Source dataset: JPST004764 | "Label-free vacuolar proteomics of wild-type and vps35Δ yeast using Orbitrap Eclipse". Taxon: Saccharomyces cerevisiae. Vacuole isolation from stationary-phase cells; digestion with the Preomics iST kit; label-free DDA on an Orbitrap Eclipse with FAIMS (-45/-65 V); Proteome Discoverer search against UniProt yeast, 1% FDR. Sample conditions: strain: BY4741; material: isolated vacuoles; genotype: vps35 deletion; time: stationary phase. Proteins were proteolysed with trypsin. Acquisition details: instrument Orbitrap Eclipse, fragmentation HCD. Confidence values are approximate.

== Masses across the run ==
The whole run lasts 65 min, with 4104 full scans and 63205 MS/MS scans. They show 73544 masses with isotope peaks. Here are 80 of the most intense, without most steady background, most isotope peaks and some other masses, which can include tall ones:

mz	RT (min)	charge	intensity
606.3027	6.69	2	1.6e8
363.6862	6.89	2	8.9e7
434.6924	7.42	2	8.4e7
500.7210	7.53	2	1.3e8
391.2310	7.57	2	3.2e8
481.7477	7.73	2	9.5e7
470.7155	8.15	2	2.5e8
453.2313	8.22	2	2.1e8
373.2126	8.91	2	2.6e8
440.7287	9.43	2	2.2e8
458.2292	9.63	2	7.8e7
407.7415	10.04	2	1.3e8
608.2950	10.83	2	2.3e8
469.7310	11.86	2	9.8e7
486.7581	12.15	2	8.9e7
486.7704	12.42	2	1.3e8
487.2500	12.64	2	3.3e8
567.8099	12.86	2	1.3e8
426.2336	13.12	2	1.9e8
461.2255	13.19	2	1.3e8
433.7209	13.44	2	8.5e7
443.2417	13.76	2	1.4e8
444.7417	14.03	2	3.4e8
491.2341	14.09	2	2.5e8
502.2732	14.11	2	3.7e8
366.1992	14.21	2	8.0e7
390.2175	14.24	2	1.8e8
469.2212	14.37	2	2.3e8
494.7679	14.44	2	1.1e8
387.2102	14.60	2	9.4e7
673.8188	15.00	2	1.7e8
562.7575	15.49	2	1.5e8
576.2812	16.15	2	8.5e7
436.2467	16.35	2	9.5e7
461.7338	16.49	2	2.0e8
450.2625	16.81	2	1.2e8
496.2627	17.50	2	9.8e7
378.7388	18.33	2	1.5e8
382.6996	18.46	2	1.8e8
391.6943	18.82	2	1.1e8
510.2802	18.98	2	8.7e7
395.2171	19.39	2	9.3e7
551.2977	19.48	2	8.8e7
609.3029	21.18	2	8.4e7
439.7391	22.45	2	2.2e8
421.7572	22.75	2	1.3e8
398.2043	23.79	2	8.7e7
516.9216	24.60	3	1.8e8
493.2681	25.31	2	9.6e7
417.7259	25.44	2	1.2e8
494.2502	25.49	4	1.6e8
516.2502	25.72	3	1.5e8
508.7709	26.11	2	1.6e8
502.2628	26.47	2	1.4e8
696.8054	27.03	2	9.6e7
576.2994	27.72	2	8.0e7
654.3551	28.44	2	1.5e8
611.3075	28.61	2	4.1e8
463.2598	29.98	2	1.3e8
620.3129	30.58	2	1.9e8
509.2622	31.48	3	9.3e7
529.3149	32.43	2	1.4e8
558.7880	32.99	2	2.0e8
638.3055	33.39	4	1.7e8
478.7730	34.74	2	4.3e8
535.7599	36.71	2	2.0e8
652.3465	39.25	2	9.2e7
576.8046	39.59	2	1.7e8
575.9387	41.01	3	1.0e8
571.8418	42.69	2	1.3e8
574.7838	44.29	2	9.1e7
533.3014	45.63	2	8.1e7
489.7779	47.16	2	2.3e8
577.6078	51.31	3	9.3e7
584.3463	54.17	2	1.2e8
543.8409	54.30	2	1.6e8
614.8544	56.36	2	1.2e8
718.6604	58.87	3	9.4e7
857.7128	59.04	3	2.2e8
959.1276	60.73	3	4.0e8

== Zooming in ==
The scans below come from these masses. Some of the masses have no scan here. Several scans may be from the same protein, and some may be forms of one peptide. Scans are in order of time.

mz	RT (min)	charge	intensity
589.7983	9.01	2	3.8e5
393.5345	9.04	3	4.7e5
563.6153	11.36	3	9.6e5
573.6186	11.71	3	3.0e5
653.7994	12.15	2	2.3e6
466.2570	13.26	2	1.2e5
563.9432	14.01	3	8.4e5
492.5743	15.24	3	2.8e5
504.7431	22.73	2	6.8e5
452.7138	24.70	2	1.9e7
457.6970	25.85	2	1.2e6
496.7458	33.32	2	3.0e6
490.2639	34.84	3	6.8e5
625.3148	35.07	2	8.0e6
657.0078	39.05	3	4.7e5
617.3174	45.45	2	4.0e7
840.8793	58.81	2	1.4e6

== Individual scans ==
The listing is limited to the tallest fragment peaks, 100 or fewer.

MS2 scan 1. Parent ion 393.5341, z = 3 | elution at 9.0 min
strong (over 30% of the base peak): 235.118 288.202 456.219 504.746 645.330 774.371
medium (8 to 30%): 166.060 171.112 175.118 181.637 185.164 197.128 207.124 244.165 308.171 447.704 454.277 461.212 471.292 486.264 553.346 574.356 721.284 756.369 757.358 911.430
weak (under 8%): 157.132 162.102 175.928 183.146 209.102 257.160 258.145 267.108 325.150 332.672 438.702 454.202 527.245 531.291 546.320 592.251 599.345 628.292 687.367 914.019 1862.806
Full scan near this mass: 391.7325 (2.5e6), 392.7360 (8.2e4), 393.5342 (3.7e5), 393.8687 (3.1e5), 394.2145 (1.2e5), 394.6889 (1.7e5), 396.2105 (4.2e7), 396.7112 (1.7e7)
Peak labels:
175.118  y(1) +R
288.202  y(2) +L
531.291  y(4) +NE
645.330  y(5) +N
774.371  y(6) +E
911.430  y(7) +H
456.219  y(7)(2+)
504.746  y(8)(2+) +P
171.112  b(2) +AV
756.369  y(6)-H2O
447.704  y(7)-NH3(2+)
197.128  internal VP
207.124  internal PH-CO
235.118  internal PH
267.108  internal HE
721.284  internal PHENNE
Candidates:
* AVPHENNELR 0.99
Protein: Vacuolar protein sorting/targeting protein VPS10 (PEP1, P32319)

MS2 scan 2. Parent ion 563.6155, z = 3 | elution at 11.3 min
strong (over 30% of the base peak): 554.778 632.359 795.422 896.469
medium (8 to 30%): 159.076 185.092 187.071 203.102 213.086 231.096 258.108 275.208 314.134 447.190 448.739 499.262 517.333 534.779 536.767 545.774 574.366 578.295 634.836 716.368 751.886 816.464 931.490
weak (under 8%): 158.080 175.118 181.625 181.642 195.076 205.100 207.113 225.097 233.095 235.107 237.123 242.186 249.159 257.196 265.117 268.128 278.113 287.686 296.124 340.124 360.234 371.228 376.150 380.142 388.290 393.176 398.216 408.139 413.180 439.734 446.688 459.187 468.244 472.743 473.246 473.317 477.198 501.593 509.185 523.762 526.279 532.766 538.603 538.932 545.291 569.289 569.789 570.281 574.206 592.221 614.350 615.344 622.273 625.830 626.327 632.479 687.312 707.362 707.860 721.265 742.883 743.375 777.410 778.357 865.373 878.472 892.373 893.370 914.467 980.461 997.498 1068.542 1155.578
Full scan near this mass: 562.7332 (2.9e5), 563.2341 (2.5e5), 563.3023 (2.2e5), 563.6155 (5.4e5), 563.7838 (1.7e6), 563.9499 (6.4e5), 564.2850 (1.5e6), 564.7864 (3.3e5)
Peak labels:
175.118  y(1) +R
360.234  y(2) +K[Carbamidomethyl]
473.317  y(3) +I
574.366  y(4) +T
287.686  y(4)(2+)
816.464  y(7) +GGQ
931.490  y(8) +D
1068.542  y(9) +H
534.779  y(9)(2+)
1155.578  y(10) +S
578.295  y(10)(2+)
634.836  y(11)(2+) +I
716.368  y(12)(2+) +Y
751.886  y(13)(2+) +A
501.593  y(13)(3+)
187.071  b(2) +GE
258.108  b(3) +A
914.467  y(8)-NH3
569.289  y(10)-H2O(2+)
625.830  y(11)-H2O(2+)
626.327  y(11)-NH3(2+)
707.362  y(12)-H2O(2+)
707.860  y(12)-NH3(2+)
742.883  y(13)-H2O(2+)
743.375  y(13)-NH3(2+)
159.076  a(2)
340.124  internal SHD
569.789  y(10)-H2O(2+) isotope
Candidates:
* GEAYISHDGGQTIK[Carbamidomethyl]R 0.90
Protein: Vacuolar protein sorting/targeting protein VPS10 (PEP1, P32319)

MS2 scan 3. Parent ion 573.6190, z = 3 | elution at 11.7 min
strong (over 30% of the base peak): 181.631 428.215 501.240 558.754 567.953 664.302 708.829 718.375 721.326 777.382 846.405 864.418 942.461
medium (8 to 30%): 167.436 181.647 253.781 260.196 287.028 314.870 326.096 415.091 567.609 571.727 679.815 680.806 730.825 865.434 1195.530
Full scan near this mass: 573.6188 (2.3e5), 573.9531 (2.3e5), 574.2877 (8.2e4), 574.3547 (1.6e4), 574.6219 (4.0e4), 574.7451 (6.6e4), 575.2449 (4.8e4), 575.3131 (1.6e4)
Peak labels:
260.196  y(2) +IK
718.375  y(7)
428.215  y(8)(2+) +H
942.461  y(9) +S
501.240  b(5)
664.302  b(6) +Y
777.382  b(7) +I
864.418  b(8) +S
558.754  b(10)(2+) +HD
846.405  b(8)-H2O
721.326  b(14)-H2O(2+)
567.609  precursor-H2O(3+)
Candidates:
* SRGEAYISHDGGQTIK 0.99
Protein: Vacuolar protein sorting/targeting protein VPS10 (PEP1, P32319)

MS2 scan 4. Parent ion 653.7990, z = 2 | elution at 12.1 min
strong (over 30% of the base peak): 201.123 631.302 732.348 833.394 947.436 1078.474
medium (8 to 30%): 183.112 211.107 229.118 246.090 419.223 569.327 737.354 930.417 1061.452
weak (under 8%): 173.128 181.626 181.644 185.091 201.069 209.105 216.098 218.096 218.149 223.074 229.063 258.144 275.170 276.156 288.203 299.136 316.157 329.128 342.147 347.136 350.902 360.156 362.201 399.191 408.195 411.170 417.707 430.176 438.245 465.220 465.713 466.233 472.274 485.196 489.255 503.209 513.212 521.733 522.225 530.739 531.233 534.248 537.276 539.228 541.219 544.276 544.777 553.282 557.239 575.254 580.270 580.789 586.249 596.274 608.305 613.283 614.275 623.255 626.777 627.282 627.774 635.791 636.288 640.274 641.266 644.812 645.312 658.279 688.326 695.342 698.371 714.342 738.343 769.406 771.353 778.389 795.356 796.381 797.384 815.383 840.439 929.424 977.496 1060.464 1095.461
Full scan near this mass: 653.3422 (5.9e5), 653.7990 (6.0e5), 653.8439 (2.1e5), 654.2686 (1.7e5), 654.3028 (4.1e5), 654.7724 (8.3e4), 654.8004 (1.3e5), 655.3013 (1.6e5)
Peak labels:
218.149  y(2) +AK
275.170  y(3) +G
362.201  y(4) +S
419.223  y(5) +G
534.248  y(6) +D
631.302  y(7) +P
316.157  y(7)(2+)
732.348  y(8) +T
833.394  y(9) +T
947.436  y(10) +N
1078.474  y(11) +M
229.118  b(2) +EV
360.156  b(3) +M
575.254  b(5) +NT
258.144  y(3)-NH3
613.283  y(7)-H2O
614.275  y(7)-NH3
714.342  y(8)-H2O
815.383  y(9)-H2O
408.195  y(9)-H2O(2+)
929.424  y(10)-H2O
930.417  y(10)-NH3
465.220  y(10)-H2O(2+)
465.713  y(10)-NH3(2+)
1060.464  y(11)-H2O
1061.452  y(11)-NH3
530.739  y(11)-H2O(2+)
531.233  y(11)-NH3(2+)
580.270  y(12)-H2O(2+)
211.107  b(2)-H2O
342.147  b(3)-H2O
557.239  b(5)-H2O
658.279  b(6)-H2O
201.123  a(2)
216.098  internal NT
218.096  internal MN-CO
246.090  internal MN
329.128  internal MNT-H2O
347.136  internal MNT
485.196  internal PDGSGA
Candidates:
* EVMNTTPDGSGAK 0.99
Protein: Vacuolar protein sorting/targeting protein VPS10 (PEP1, P32319)

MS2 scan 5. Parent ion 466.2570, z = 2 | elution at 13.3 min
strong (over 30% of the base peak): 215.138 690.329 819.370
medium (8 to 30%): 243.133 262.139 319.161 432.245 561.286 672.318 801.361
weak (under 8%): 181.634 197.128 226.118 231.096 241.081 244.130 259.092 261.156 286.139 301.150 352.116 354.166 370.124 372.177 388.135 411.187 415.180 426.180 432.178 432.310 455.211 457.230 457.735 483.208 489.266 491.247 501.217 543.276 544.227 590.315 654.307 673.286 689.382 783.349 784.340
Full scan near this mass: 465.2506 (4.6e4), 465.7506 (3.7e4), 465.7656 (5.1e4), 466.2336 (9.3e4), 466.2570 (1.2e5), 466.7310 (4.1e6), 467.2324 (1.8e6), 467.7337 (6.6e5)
Peak labels:
261.156  y(2) +NK
491.247  y(4) +TE
590.315  y(5) +V
689.382  y(6) +V
243.133  b(2) +EI
244.130  y(2)-NH3
215.138  a(2)
Candidates:
* EIVVTENK 0.95
Protein: Vacuolar protein sorting/targeting protein VPS10 (PEP1, P32319)

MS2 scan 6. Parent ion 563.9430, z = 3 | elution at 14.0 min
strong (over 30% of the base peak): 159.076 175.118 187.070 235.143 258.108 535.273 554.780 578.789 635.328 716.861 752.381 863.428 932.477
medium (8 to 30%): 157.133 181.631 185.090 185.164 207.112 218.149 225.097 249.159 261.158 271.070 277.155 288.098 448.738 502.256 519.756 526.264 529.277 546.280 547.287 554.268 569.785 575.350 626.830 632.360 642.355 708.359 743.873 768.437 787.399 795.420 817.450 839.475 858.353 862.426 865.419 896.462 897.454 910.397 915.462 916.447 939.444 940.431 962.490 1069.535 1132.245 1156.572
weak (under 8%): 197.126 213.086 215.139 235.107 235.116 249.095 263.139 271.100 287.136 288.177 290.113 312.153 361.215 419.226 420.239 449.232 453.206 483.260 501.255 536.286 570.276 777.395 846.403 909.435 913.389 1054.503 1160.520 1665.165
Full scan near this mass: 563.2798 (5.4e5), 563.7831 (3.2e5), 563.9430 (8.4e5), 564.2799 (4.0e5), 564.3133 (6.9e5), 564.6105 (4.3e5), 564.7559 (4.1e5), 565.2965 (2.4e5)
Relative to scan 2, this peptide measures about 0.98 Da heavier. Shared peaks include scan 2's b(2), b(3) and y(1). Shifted by that mass, divided by the ion's charge: that scan's y(2) to 361.215, y(4) to 575.350, y(4)(2+) to 288.177, y(7) to 817.450, y(8) to 932.477.
Peak labels:
175.118  y(1) +R
361.215  y(2) +K[Carboxymethyl]
575.350  y(4) +TI
288.177  y(4)(2+)
817.450  y(7) +GGQ
932.477  y(8) +D
1069.535  y(9) +H
535.273  y(9)(2+)
1156.572  y(10) +S
578.789  y(10)(2+)
635.328  y(11)(2+) +I
716.861  y(12)(2+) +Y
752.381  y(13)(2+) +A
187.070  b(2) +GE
258.108  b(3) +A
915.462  y(8)-NH3
526.264  y(9)-H2O(2+)
569.785  y(10)-H2O(2+)
570.276  y(10)-NH3(2+)
743.873  y(13)-NH3(2+)
159.076  a(2)
197.126  internal TI-H2O
207.112  internal AY-CO
215.139  internal TI
225.097  internal SH
235.107  internal AY
249.159  internal YI-CO
277.155  internal YI
287.136  internal GQT
453.206  internal ISHD
Candidates:
* GEAYISHDGGQTIK[Carboxymethyl]R 0.75
* other 0.25
Protein: Vacuolar protein sorting/targeting protein VPS10 (PEP1, P32319), if the peptide is right

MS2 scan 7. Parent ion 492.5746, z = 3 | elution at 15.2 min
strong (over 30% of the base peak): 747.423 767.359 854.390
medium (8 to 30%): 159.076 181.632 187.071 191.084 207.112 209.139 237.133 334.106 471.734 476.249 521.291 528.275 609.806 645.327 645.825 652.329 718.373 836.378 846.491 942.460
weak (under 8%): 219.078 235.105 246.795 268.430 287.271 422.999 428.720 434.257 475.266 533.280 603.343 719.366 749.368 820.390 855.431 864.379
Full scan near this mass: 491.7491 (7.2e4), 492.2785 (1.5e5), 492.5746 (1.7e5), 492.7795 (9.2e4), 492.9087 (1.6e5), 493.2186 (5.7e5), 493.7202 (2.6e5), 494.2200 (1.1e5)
Compared with scan 2, this peptide measures about 213.12 Da lighter. The peaks in common include that scan's b(2). Shifted by that mass, divided by the ion's charge: that scan's y(7) to 603.343 (y(6) here), y(8) to 718.373 (y(7) here), y(9) to 855.431 (y(8) here), y(10) to 942.460 (y(9) here), y(10)(2+) to 471.734 (y(9)(2+) here).
Peak labels:
603.343  y(6)
718.373  y(7) +D
855.431  y(8) +H
942.460  y(9) +S
471.734  y(9)(2+)
528.275  y(10)(2+) +I
609.806  y(11)(2+) +Y
645.327  y(12)(2+) +A
187.071  b(2) +GE
159.076  a(2)
645.825  y(12)(2+) isotope
Candidates:
* GEAYISHDGGQTIK 0.99
Protein: Vacuolar protein sorting/targeting protein VPS10 (PEP1, P32319)
Likely also present: MSDMSSSLK [z=2] - b(2) 219.078, b(3) 334.106, y(4) 434.257, y(5) 521.291, y(6) 652.329, y(7) 767.359, y(8) 854.390

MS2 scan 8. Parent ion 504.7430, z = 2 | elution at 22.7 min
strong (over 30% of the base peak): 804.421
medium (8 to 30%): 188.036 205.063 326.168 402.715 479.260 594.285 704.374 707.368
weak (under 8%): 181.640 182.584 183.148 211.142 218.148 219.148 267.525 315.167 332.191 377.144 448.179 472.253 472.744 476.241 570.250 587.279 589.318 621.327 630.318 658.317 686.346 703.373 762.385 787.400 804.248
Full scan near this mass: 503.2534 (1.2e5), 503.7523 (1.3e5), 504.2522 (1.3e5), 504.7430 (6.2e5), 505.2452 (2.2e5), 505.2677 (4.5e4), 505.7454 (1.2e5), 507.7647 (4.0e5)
Peak labels:
218.148  y(2) +AK
332.191  y(3) +N
479.260  y(4) +F
594.285  y(5) +D
707.368  y(6) +L
804.421  y(7) +P
402.715  y(7)(2+)
205.063  b(2) +GM[Oxidation]
315.167  y(3)-NH3
787.400  y(7)-NH3
472.744  precursor-CH4SO(2+)
183.148  internal PL-CO
211.142  internal PL
326.168  internal PLD
377.144  internal DFN
448.179  internal DFNA
587.279  internal PLDFN
658.317  internal PLDFNA
Candidates:
* GM[Oxidation]PLDFNAK 0.99
Protein: Vacuolar protein sorting/targeting protein VPS10 (PEP1, P32319)

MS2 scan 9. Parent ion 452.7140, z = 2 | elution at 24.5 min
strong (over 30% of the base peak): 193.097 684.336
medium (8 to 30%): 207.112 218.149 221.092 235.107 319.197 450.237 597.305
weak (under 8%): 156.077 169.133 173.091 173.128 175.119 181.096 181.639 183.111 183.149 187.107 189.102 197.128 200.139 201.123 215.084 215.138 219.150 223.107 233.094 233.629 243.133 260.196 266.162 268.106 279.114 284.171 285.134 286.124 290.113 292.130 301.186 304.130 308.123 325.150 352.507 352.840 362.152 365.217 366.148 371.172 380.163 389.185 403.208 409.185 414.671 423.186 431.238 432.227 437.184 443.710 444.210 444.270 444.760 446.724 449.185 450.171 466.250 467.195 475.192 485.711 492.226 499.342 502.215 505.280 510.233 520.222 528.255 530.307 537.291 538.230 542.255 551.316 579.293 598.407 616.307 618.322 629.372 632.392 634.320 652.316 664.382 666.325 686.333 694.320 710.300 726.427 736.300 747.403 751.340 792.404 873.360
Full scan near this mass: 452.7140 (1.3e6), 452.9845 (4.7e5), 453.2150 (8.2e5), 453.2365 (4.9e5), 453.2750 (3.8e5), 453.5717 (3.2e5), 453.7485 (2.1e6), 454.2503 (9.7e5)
Peak labels:
218.149  y(2) +AK
319.197  y(3) +T
450.237  y(4) +M
597.305  y(5) +F
684.336  y(6) +S
221.092  b(2) +GY
308.123  b(3) +S
200.139  y(2)-H2O
201.123  y(2)-NH3
301.186  y(3)-H2O
432.227  y(4)-H2O
579.293  y(5)-H2O
666.325  y(6)-H2O
290.113  b(3)-H2O
437.184  b(4)-H2O
193.097  a(2)
443.710  precursor-H2O(2+)
173.091  internal TA
207.112  internal SF-CO
215.084  internal MT-H2O
233.094  internal MT
235.107  internal SF
279.114  internal FM
286.124  internal MTA-H2O
304.130  internal MTA
362.152  internal FMT-H2O
366.148  internal SFM
380.163  internal FMT
467.195  internal SFMT
Candidates:
* GYSFMTAK 0.99
Protein: Vacuolar protein sorting/targeting protein VPS10 (PEP1, P32319)

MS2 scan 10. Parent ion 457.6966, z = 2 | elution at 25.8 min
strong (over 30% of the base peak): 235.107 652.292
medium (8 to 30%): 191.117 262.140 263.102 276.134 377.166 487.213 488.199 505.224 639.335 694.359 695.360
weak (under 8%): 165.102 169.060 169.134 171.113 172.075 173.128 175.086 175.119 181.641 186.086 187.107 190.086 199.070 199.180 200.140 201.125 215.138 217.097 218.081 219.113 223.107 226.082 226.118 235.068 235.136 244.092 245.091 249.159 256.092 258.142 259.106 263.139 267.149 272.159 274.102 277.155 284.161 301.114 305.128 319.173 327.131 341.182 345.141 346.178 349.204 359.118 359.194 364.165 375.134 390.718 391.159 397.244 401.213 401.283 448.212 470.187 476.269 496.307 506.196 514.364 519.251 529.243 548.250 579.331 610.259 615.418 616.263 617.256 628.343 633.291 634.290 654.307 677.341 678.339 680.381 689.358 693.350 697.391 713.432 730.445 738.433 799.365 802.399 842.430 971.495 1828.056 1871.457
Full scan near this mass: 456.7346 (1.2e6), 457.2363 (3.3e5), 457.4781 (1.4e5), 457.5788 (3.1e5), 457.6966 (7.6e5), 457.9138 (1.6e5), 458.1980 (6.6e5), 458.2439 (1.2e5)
Peak labels:
262.140  y(2) +DK
377.166  y(3) +D
505.224  y(4) +Q
652.292  y(5) +F
799.365  y(6) +F
263.102  b(2) +DF
487.213  y(4)-H2O
488.199  y(4)-NH3
245.091  b(2)-H2O
235.107  a(2)
244.092  internal QD
276.134  internal FQ
359.118  internal QDD
391.159  internal FQD
Candidates:
* DFFQDDK 0.99
Protein: Vacuolar protein sorting/targeting protein VPS10 (PEP1, P32319)

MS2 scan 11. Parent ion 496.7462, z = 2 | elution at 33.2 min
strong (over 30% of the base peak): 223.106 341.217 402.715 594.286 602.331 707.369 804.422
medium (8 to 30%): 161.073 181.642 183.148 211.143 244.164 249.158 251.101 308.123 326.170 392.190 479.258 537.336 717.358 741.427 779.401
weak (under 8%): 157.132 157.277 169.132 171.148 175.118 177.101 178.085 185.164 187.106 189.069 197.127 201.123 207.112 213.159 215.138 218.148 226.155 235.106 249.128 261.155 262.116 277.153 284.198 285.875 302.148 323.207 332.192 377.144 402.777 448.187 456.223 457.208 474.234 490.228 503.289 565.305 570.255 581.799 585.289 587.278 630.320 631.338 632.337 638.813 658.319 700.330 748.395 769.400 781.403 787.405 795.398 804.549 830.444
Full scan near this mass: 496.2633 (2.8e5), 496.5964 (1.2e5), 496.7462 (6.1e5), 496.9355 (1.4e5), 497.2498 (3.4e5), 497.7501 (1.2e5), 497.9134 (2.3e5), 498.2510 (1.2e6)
Relative to scan 8, the neutral mass is about 15.99 Da lighter. The peaks in common include scan 8's y(2), y(3), y(4), y(5), y(6), y(7) and y(7)(2+). Moved by the same mass: scan 8's b(2) to 189.069.
Peak labels:
218.148  y(2) +AK
332.192  y(3) +N
479.258  y(4) +F
594.286  y(5) +D
707.369  y(6) +L
804.422  y(7) +P
402.715  y(7)(2+)
189.069  b(2) +GM
201.123  y(2)-NH3
161.073  a(2)
183.148  internal PL-CO
211.143  internal PL
262.116  internal FN
326.170  internal PLD
377.144  internal DFN
457.208  internal MPLD
490.228  internal LDFN
587.278  internal PLDFN
658.319  internal PLDFNA
Candidates:
* GMPLDFNAK 0.99
Protein: Vacuolar protein sorting/targeting protein VPS10 (PEP1, P32319)

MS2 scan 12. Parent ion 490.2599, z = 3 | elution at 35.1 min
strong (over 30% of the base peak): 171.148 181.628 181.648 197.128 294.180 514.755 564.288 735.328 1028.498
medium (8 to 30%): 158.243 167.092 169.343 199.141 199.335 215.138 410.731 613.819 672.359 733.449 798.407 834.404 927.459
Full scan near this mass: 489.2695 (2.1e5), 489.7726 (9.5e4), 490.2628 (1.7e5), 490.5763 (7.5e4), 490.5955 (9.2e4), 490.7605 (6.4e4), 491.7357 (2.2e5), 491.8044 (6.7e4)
Peak labels:
294.180  y(2) +FK
798.407  y(6)
927.459  y(7) +E
1028.498  y(8) +T
514.755  y(8)(2+)
564.288  y(9)(2+) +V
613.819  y(10)(2+) +V
215.138  a(2)
Candidates:
* EIVVTENKFDFK 0.99
Protein: Vacuolar protein sorting/targeting protein VPS10 (PEP1, P32319)

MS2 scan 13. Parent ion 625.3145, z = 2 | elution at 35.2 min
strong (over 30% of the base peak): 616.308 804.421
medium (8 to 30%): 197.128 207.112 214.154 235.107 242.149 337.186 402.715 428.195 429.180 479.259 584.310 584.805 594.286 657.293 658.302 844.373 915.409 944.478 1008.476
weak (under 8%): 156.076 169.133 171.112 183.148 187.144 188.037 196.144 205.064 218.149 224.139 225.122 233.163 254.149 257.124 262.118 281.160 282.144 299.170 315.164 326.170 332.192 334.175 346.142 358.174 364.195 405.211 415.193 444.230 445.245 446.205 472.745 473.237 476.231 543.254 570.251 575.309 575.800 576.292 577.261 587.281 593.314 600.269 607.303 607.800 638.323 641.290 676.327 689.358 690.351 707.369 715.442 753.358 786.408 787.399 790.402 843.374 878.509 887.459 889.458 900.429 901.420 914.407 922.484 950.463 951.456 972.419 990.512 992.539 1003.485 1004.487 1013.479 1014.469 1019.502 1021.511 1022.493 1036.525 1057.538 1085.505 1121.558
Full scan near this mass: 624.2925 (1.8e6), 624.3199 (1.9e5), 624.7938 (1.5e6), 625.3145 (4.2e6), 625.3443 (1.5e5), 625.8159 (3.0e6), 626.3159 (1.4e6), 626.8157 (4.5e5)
Compared with scan 8, the neutral mass is about 241.14 Da heavier. Recurring here: scan 8's y(2), y(3), y(4), y(5), y(6), y(7) and y(7)(2+). Moved by the same mass: scan 8's b(2) to 446.205 (b(4) here).
Peak labels:
218.149  y(2) +AK
332.192  y(3) +N
479.259  y(4) +F
594.286  y(5) +D
707.369  y(6) +L
804.421  y(7) +P
402.715  y(7)(2+)
951.456  y(8) +M[Oxidation]
476.231  y(8)(2+)
1008.476  y(9) +G
1121.558  y(10) +L
242.149  b(2) +QL
299.170  b(3) +G
446.205  b(4) +M[Oxidation]
543.254  b(5) +P
315.164  y(3)-NH3
577.261  y(5)-NH3
689.358  y(6)-H2O
786.408  y(7)-H2O
787.399  y(7)-NH3
887.459  y(8)-CH4SO
444.230  y(8)-CH4SO(2+)
944.478  y(9)-CH4SO
224.139  b(2)-H2O
225.122  b(2)-NH3
281.160  b(3)-H2O
282.144  b(3)-NH3
428.195  b(4)-H2O
429.180  b(4)-NH3
753.358  b(7)-H2O
900.429  b(8)-H2O
1014.469  b(9)-H2O
1085.505  b(10)-H2O
214.154  a(2)
593.314  precursor-CH4SO(2+)
616.308  precursor-H2O(2+)
171.112  internal LG
205.064  internal GM[Oxidation]
262.118  internal FN
326.170  internal PLD
473.237  internal PLDF
587.281  internal PLDFN
Candidates:
* QLGM[Oxidation]PLDFNAK 0.99
Protein: Vacuolar protein sorting/targeting protein VPS10 (PEP1, P32319)

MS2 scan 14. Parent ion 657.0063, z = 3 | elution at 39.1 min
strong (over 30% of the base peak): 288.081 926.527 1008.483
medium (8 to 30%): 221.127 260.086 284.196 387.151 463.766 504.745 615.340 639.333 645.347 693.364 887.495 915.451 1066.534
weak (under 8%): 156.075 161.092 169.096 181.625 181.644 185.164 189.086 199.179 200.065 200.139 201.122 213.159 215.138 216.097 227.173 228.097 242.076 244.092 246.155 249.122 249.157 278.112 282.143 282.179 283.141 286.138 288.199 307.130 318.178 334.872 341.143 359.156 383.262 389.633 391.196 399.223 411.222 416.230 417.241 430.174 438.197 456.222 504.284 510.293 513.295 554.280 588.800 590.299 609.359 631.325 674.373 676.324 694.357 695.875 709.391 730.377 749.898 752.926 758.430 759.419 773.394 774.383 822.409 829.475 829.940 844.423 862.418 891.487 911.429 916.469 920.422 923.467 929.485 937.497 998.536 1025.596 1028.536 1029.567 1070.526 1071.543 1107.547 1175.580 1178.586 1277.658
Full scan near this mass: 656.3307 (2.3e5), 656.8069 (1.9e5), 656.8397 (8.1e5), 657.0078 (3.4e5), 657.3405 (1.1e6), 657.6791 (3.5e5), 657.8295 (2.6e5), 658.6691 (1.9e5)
Compared with scan 1, this peptide measures about 790.42 Da heavier. Shared peaks include that scan's y(2), y(6), y(7), y(7)(2+) and y(8)(2+).
Peak labels:
288.199  y(2) +LR
417.241  y(3) +E
774.383  y(6) +ENN
911.429  y(7) +H
456.222  y(7)(2+)
1008.483  y(8) +P
504.745  y(8)(2+)
1107.547  y(9) +V
554.280  y(9)(2+)
1178.586  y(10) +A
1277.658  y(11) +V
639.333  y(11)(2+)
695.875  y(12)(2+) +I
189.086  b(2) +ST
228.097  b(3)-H2O
161.092  a(2)
Candidates:
* STGGYIIVAVPHENNELR 0.99
Protein: Vacuolar protein sorting/targeting protein VPS10 (PEP1, P32319)

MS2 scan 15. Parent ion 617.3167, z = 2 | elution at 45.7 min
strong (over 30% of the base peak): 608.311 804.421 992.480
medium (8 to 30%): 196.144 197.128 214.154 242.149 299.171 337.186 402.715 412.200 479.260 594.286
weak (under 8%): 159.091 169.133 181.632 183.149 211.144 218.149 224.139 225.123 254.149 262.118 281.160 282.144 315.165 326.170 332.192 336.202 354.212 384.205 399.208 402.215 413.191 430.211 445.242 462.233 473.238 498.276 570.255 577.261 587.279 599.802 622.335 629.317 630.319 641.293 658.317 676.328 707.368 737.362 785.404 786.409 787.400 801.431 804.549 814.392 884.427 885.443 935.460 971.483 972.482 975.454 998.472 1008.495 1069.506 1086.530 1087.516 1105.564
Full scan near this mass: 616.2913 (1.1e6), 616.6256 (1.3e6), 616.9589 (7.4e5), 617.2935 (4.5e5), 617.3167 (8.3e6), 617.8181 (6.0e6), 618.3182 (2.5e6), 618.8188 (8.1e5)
Against scan 13, this peptide measures about 16.00 Da lighter. Recurring here: scan 13's b(3), y(2), y(3), y(4), y(5), y(6), y(7) and y(7)(2+). Shifted by that mass: scan 13's b(4) to 430.211, y(8) to 935.460, y(9) to 992.480, y(10) to 1105.564.
Peak labels:
218.149  y(2) +AK
332.192  y(3) +N
479.260  y(4) +F
594.286  y(5) +D
707.368  y(6) +L
804.421  y(7) +P
402.715  y(7)(2+)
935.460  y(8) +M
992.480  y(9) +G
1105.564  y(10) +L
242.149  b(2) +QL
299.171  b(3) +G
430.211  b(4) +M
1087.516  b(10)
315.165  y(3)-NH3
462.233  y(4)-NH3
577.261  y(5)-NH3
786.409  y(7)-H2O
787.400  y(7)-NH3
975.454  y(9)-NH3
224.139  b(2)-H2O
225.123  b(2)-NH3
281.160  b(3)-H2O
282.144  b(3)-NH3
412.200  b(4)-H2O
622.335  b(6)-H2O
737.362  b(7)-H2O
884.427  b(8)-H2O
998.472  b(9)-H2O
1069.506  b(10)-H2O
214.154  a(2)
402.215  a(4)
608.311  precursor-H2O(2+)
183.149  internal PL-CO
211.144  internal PL
262.118  internal FN
326.170  internal PLD
473.238  internal PLDF
587.279  internal PLDFN
658.317  internal PLDFNA
Candidates:
* QLGMPLDFNAK 0.99
Protein: Vacuolar protein sorting/targeting protein VPS10 (PEP1, P32319)

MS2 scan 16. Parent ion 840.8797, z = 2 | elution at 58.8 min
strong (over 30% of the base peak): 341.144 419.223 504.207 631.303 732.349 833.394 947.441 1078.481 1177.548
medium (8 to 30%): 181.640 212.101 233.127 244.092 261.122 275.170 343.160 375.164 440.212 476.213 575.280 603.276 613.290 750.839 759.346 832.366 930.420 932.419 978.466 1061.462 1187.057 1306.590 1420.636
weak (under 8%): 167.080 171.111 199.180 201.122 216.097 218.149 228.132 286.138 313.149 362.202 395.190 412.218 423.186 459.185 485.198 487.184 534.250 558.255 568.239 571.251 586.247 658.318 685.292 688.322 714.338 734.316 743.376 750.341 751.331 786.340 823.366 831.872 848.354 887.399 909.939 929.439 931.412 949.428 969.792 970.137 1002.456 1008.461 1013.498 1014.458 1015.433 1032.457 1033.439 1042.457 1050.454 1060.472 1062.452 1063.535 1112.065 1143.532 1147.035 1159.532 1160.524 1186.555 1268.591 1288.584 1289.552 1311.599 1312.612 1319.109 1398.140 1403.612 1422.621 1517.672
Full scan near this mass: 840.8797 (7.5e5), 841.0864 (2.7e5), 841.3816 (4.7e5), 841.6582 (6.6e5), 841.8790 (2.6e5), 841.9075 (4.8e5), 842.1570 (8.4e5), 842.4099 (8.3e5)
Against scan 4, the neutral mass is about 374.16 Da heavier. Recurring here: scan 4's y(4), y(5), y(6), y(7), y(8), y(9), y(10) and y(11). Moved by the same mass: scan 4's b(2) to 603.276 (b(5) here), b(3) to 734.316 (b(6) here).
Peak labels:
218.149  y(2) +AK
275.170  y(3) +G
362.202  y(4) +S
419.223  y(5) +G
534.250  y(6) +D
631.303  y(7) +P
732.349  y(8) +T
833.394  y(9) +T
947.441  y(10) +N
1078.481  y(11) +M
1177.548  y(12) +V
1306.590  y(13) +E
1420.636  y(14) +N
1517.672  y(15) +P
759.346  y(15)(2+)
261.122  b(2) +YP
375.164  b(3) +N
504.207  b(4) +E
603.276  b(5) +V
734.316  b(6) +M
848.354  b(7) +N
1050.454  b(9) +TT
201.122  y(2)-NH3
613.290  y(7)-H2O
714.338  y(8)-H2O
930.420  y(10)-NH3
1060.472  y(11)-H2O
1061.462  y(11)-NH3
1159.532  y(12)-H2O
1160.524  y(12)-NH3
1288.584  y(13)-H2O
1289.552  y(13)-NH3
1403.612  y(14)-NH3
750.341  y(15)-H2O(2+)
750.839  y(15)-NH3(2+)
487.184  b(4)-NH3
586.247  b(5)-NH3
233.127  a(2)
476.213  a(4)
575.280  a(5)
831.872  precursor-H2O(2+)
832.366  precursor-NH3(2+)
212.101  internal PN
216.097  internal NT
244.092  internal NE
341.144  internal PNE
343.160  internal NEV
440.212  internal PNEV
485.198  internal PDGSGA
571.251  internal PNEVM
685.292  internal PNEVMN
Candidates:
* YPNEVMNTTPDGSGAK 0.99
Protein: Vacuolar protein sorting/targeting protein VPS10 (PEP1, P32319)

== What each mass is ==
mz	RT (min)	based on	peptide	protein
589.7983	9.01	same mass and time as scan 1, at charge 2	AVPHENNELR	PEP1
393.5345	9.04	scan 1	AVPHENNELR	PEP1
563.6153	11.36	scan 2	GEAYISHDGGQTIK[Carbamidomethyl]R	PEP1
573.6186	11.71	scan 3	SRGEAYISHDGGQTIK	PEP1
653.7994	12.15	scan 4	EVMNTTPDGSGAK	PEP1
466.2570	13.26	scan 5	EIVVTENK	PEP1
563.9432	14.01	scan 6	GEAYISHDGGQTIK[Carboxymethyl]R (uncertain)	PEP1, if the peptide is right
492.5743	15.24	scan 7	GEAYISHDGGQTIK	PEP1
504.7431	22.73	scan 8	GM[Oxidation]PLDFNAK	PEP1
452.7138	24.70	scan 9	GYSFMTAK	PEP1
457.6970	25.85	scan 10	DFFQDDK	PEP1
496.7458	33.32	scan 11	GMPLDFNAK	PEP1
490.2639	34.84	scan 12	EIVVTENKFDFK	PEP1
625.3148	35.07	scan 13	QLGM[Oxidation]PLDFNAK	PEP1
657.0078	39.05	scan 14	STGGYIIVAVPHENNELR	PEP1
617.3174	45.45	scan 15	QLGMPLDFNAK	PEP1
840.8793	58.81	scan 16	YPNEVMNTTPDGSGAK	PEP1

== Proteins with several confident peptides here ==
- Scans 1, 2, 3, 4, 5, 7, 8, 9, 10, 11, 12, 13, 14, 15 and 16: 13 peptides of Vacuolar protein sorting/targeting protein VPS10 (PEP1, P32319). These scans cover residues 552-567, 728-739, 759-775, 812-819, 825-835, 915-921 and 933-950 of its 1579 residues. Scan 6 may belong here too.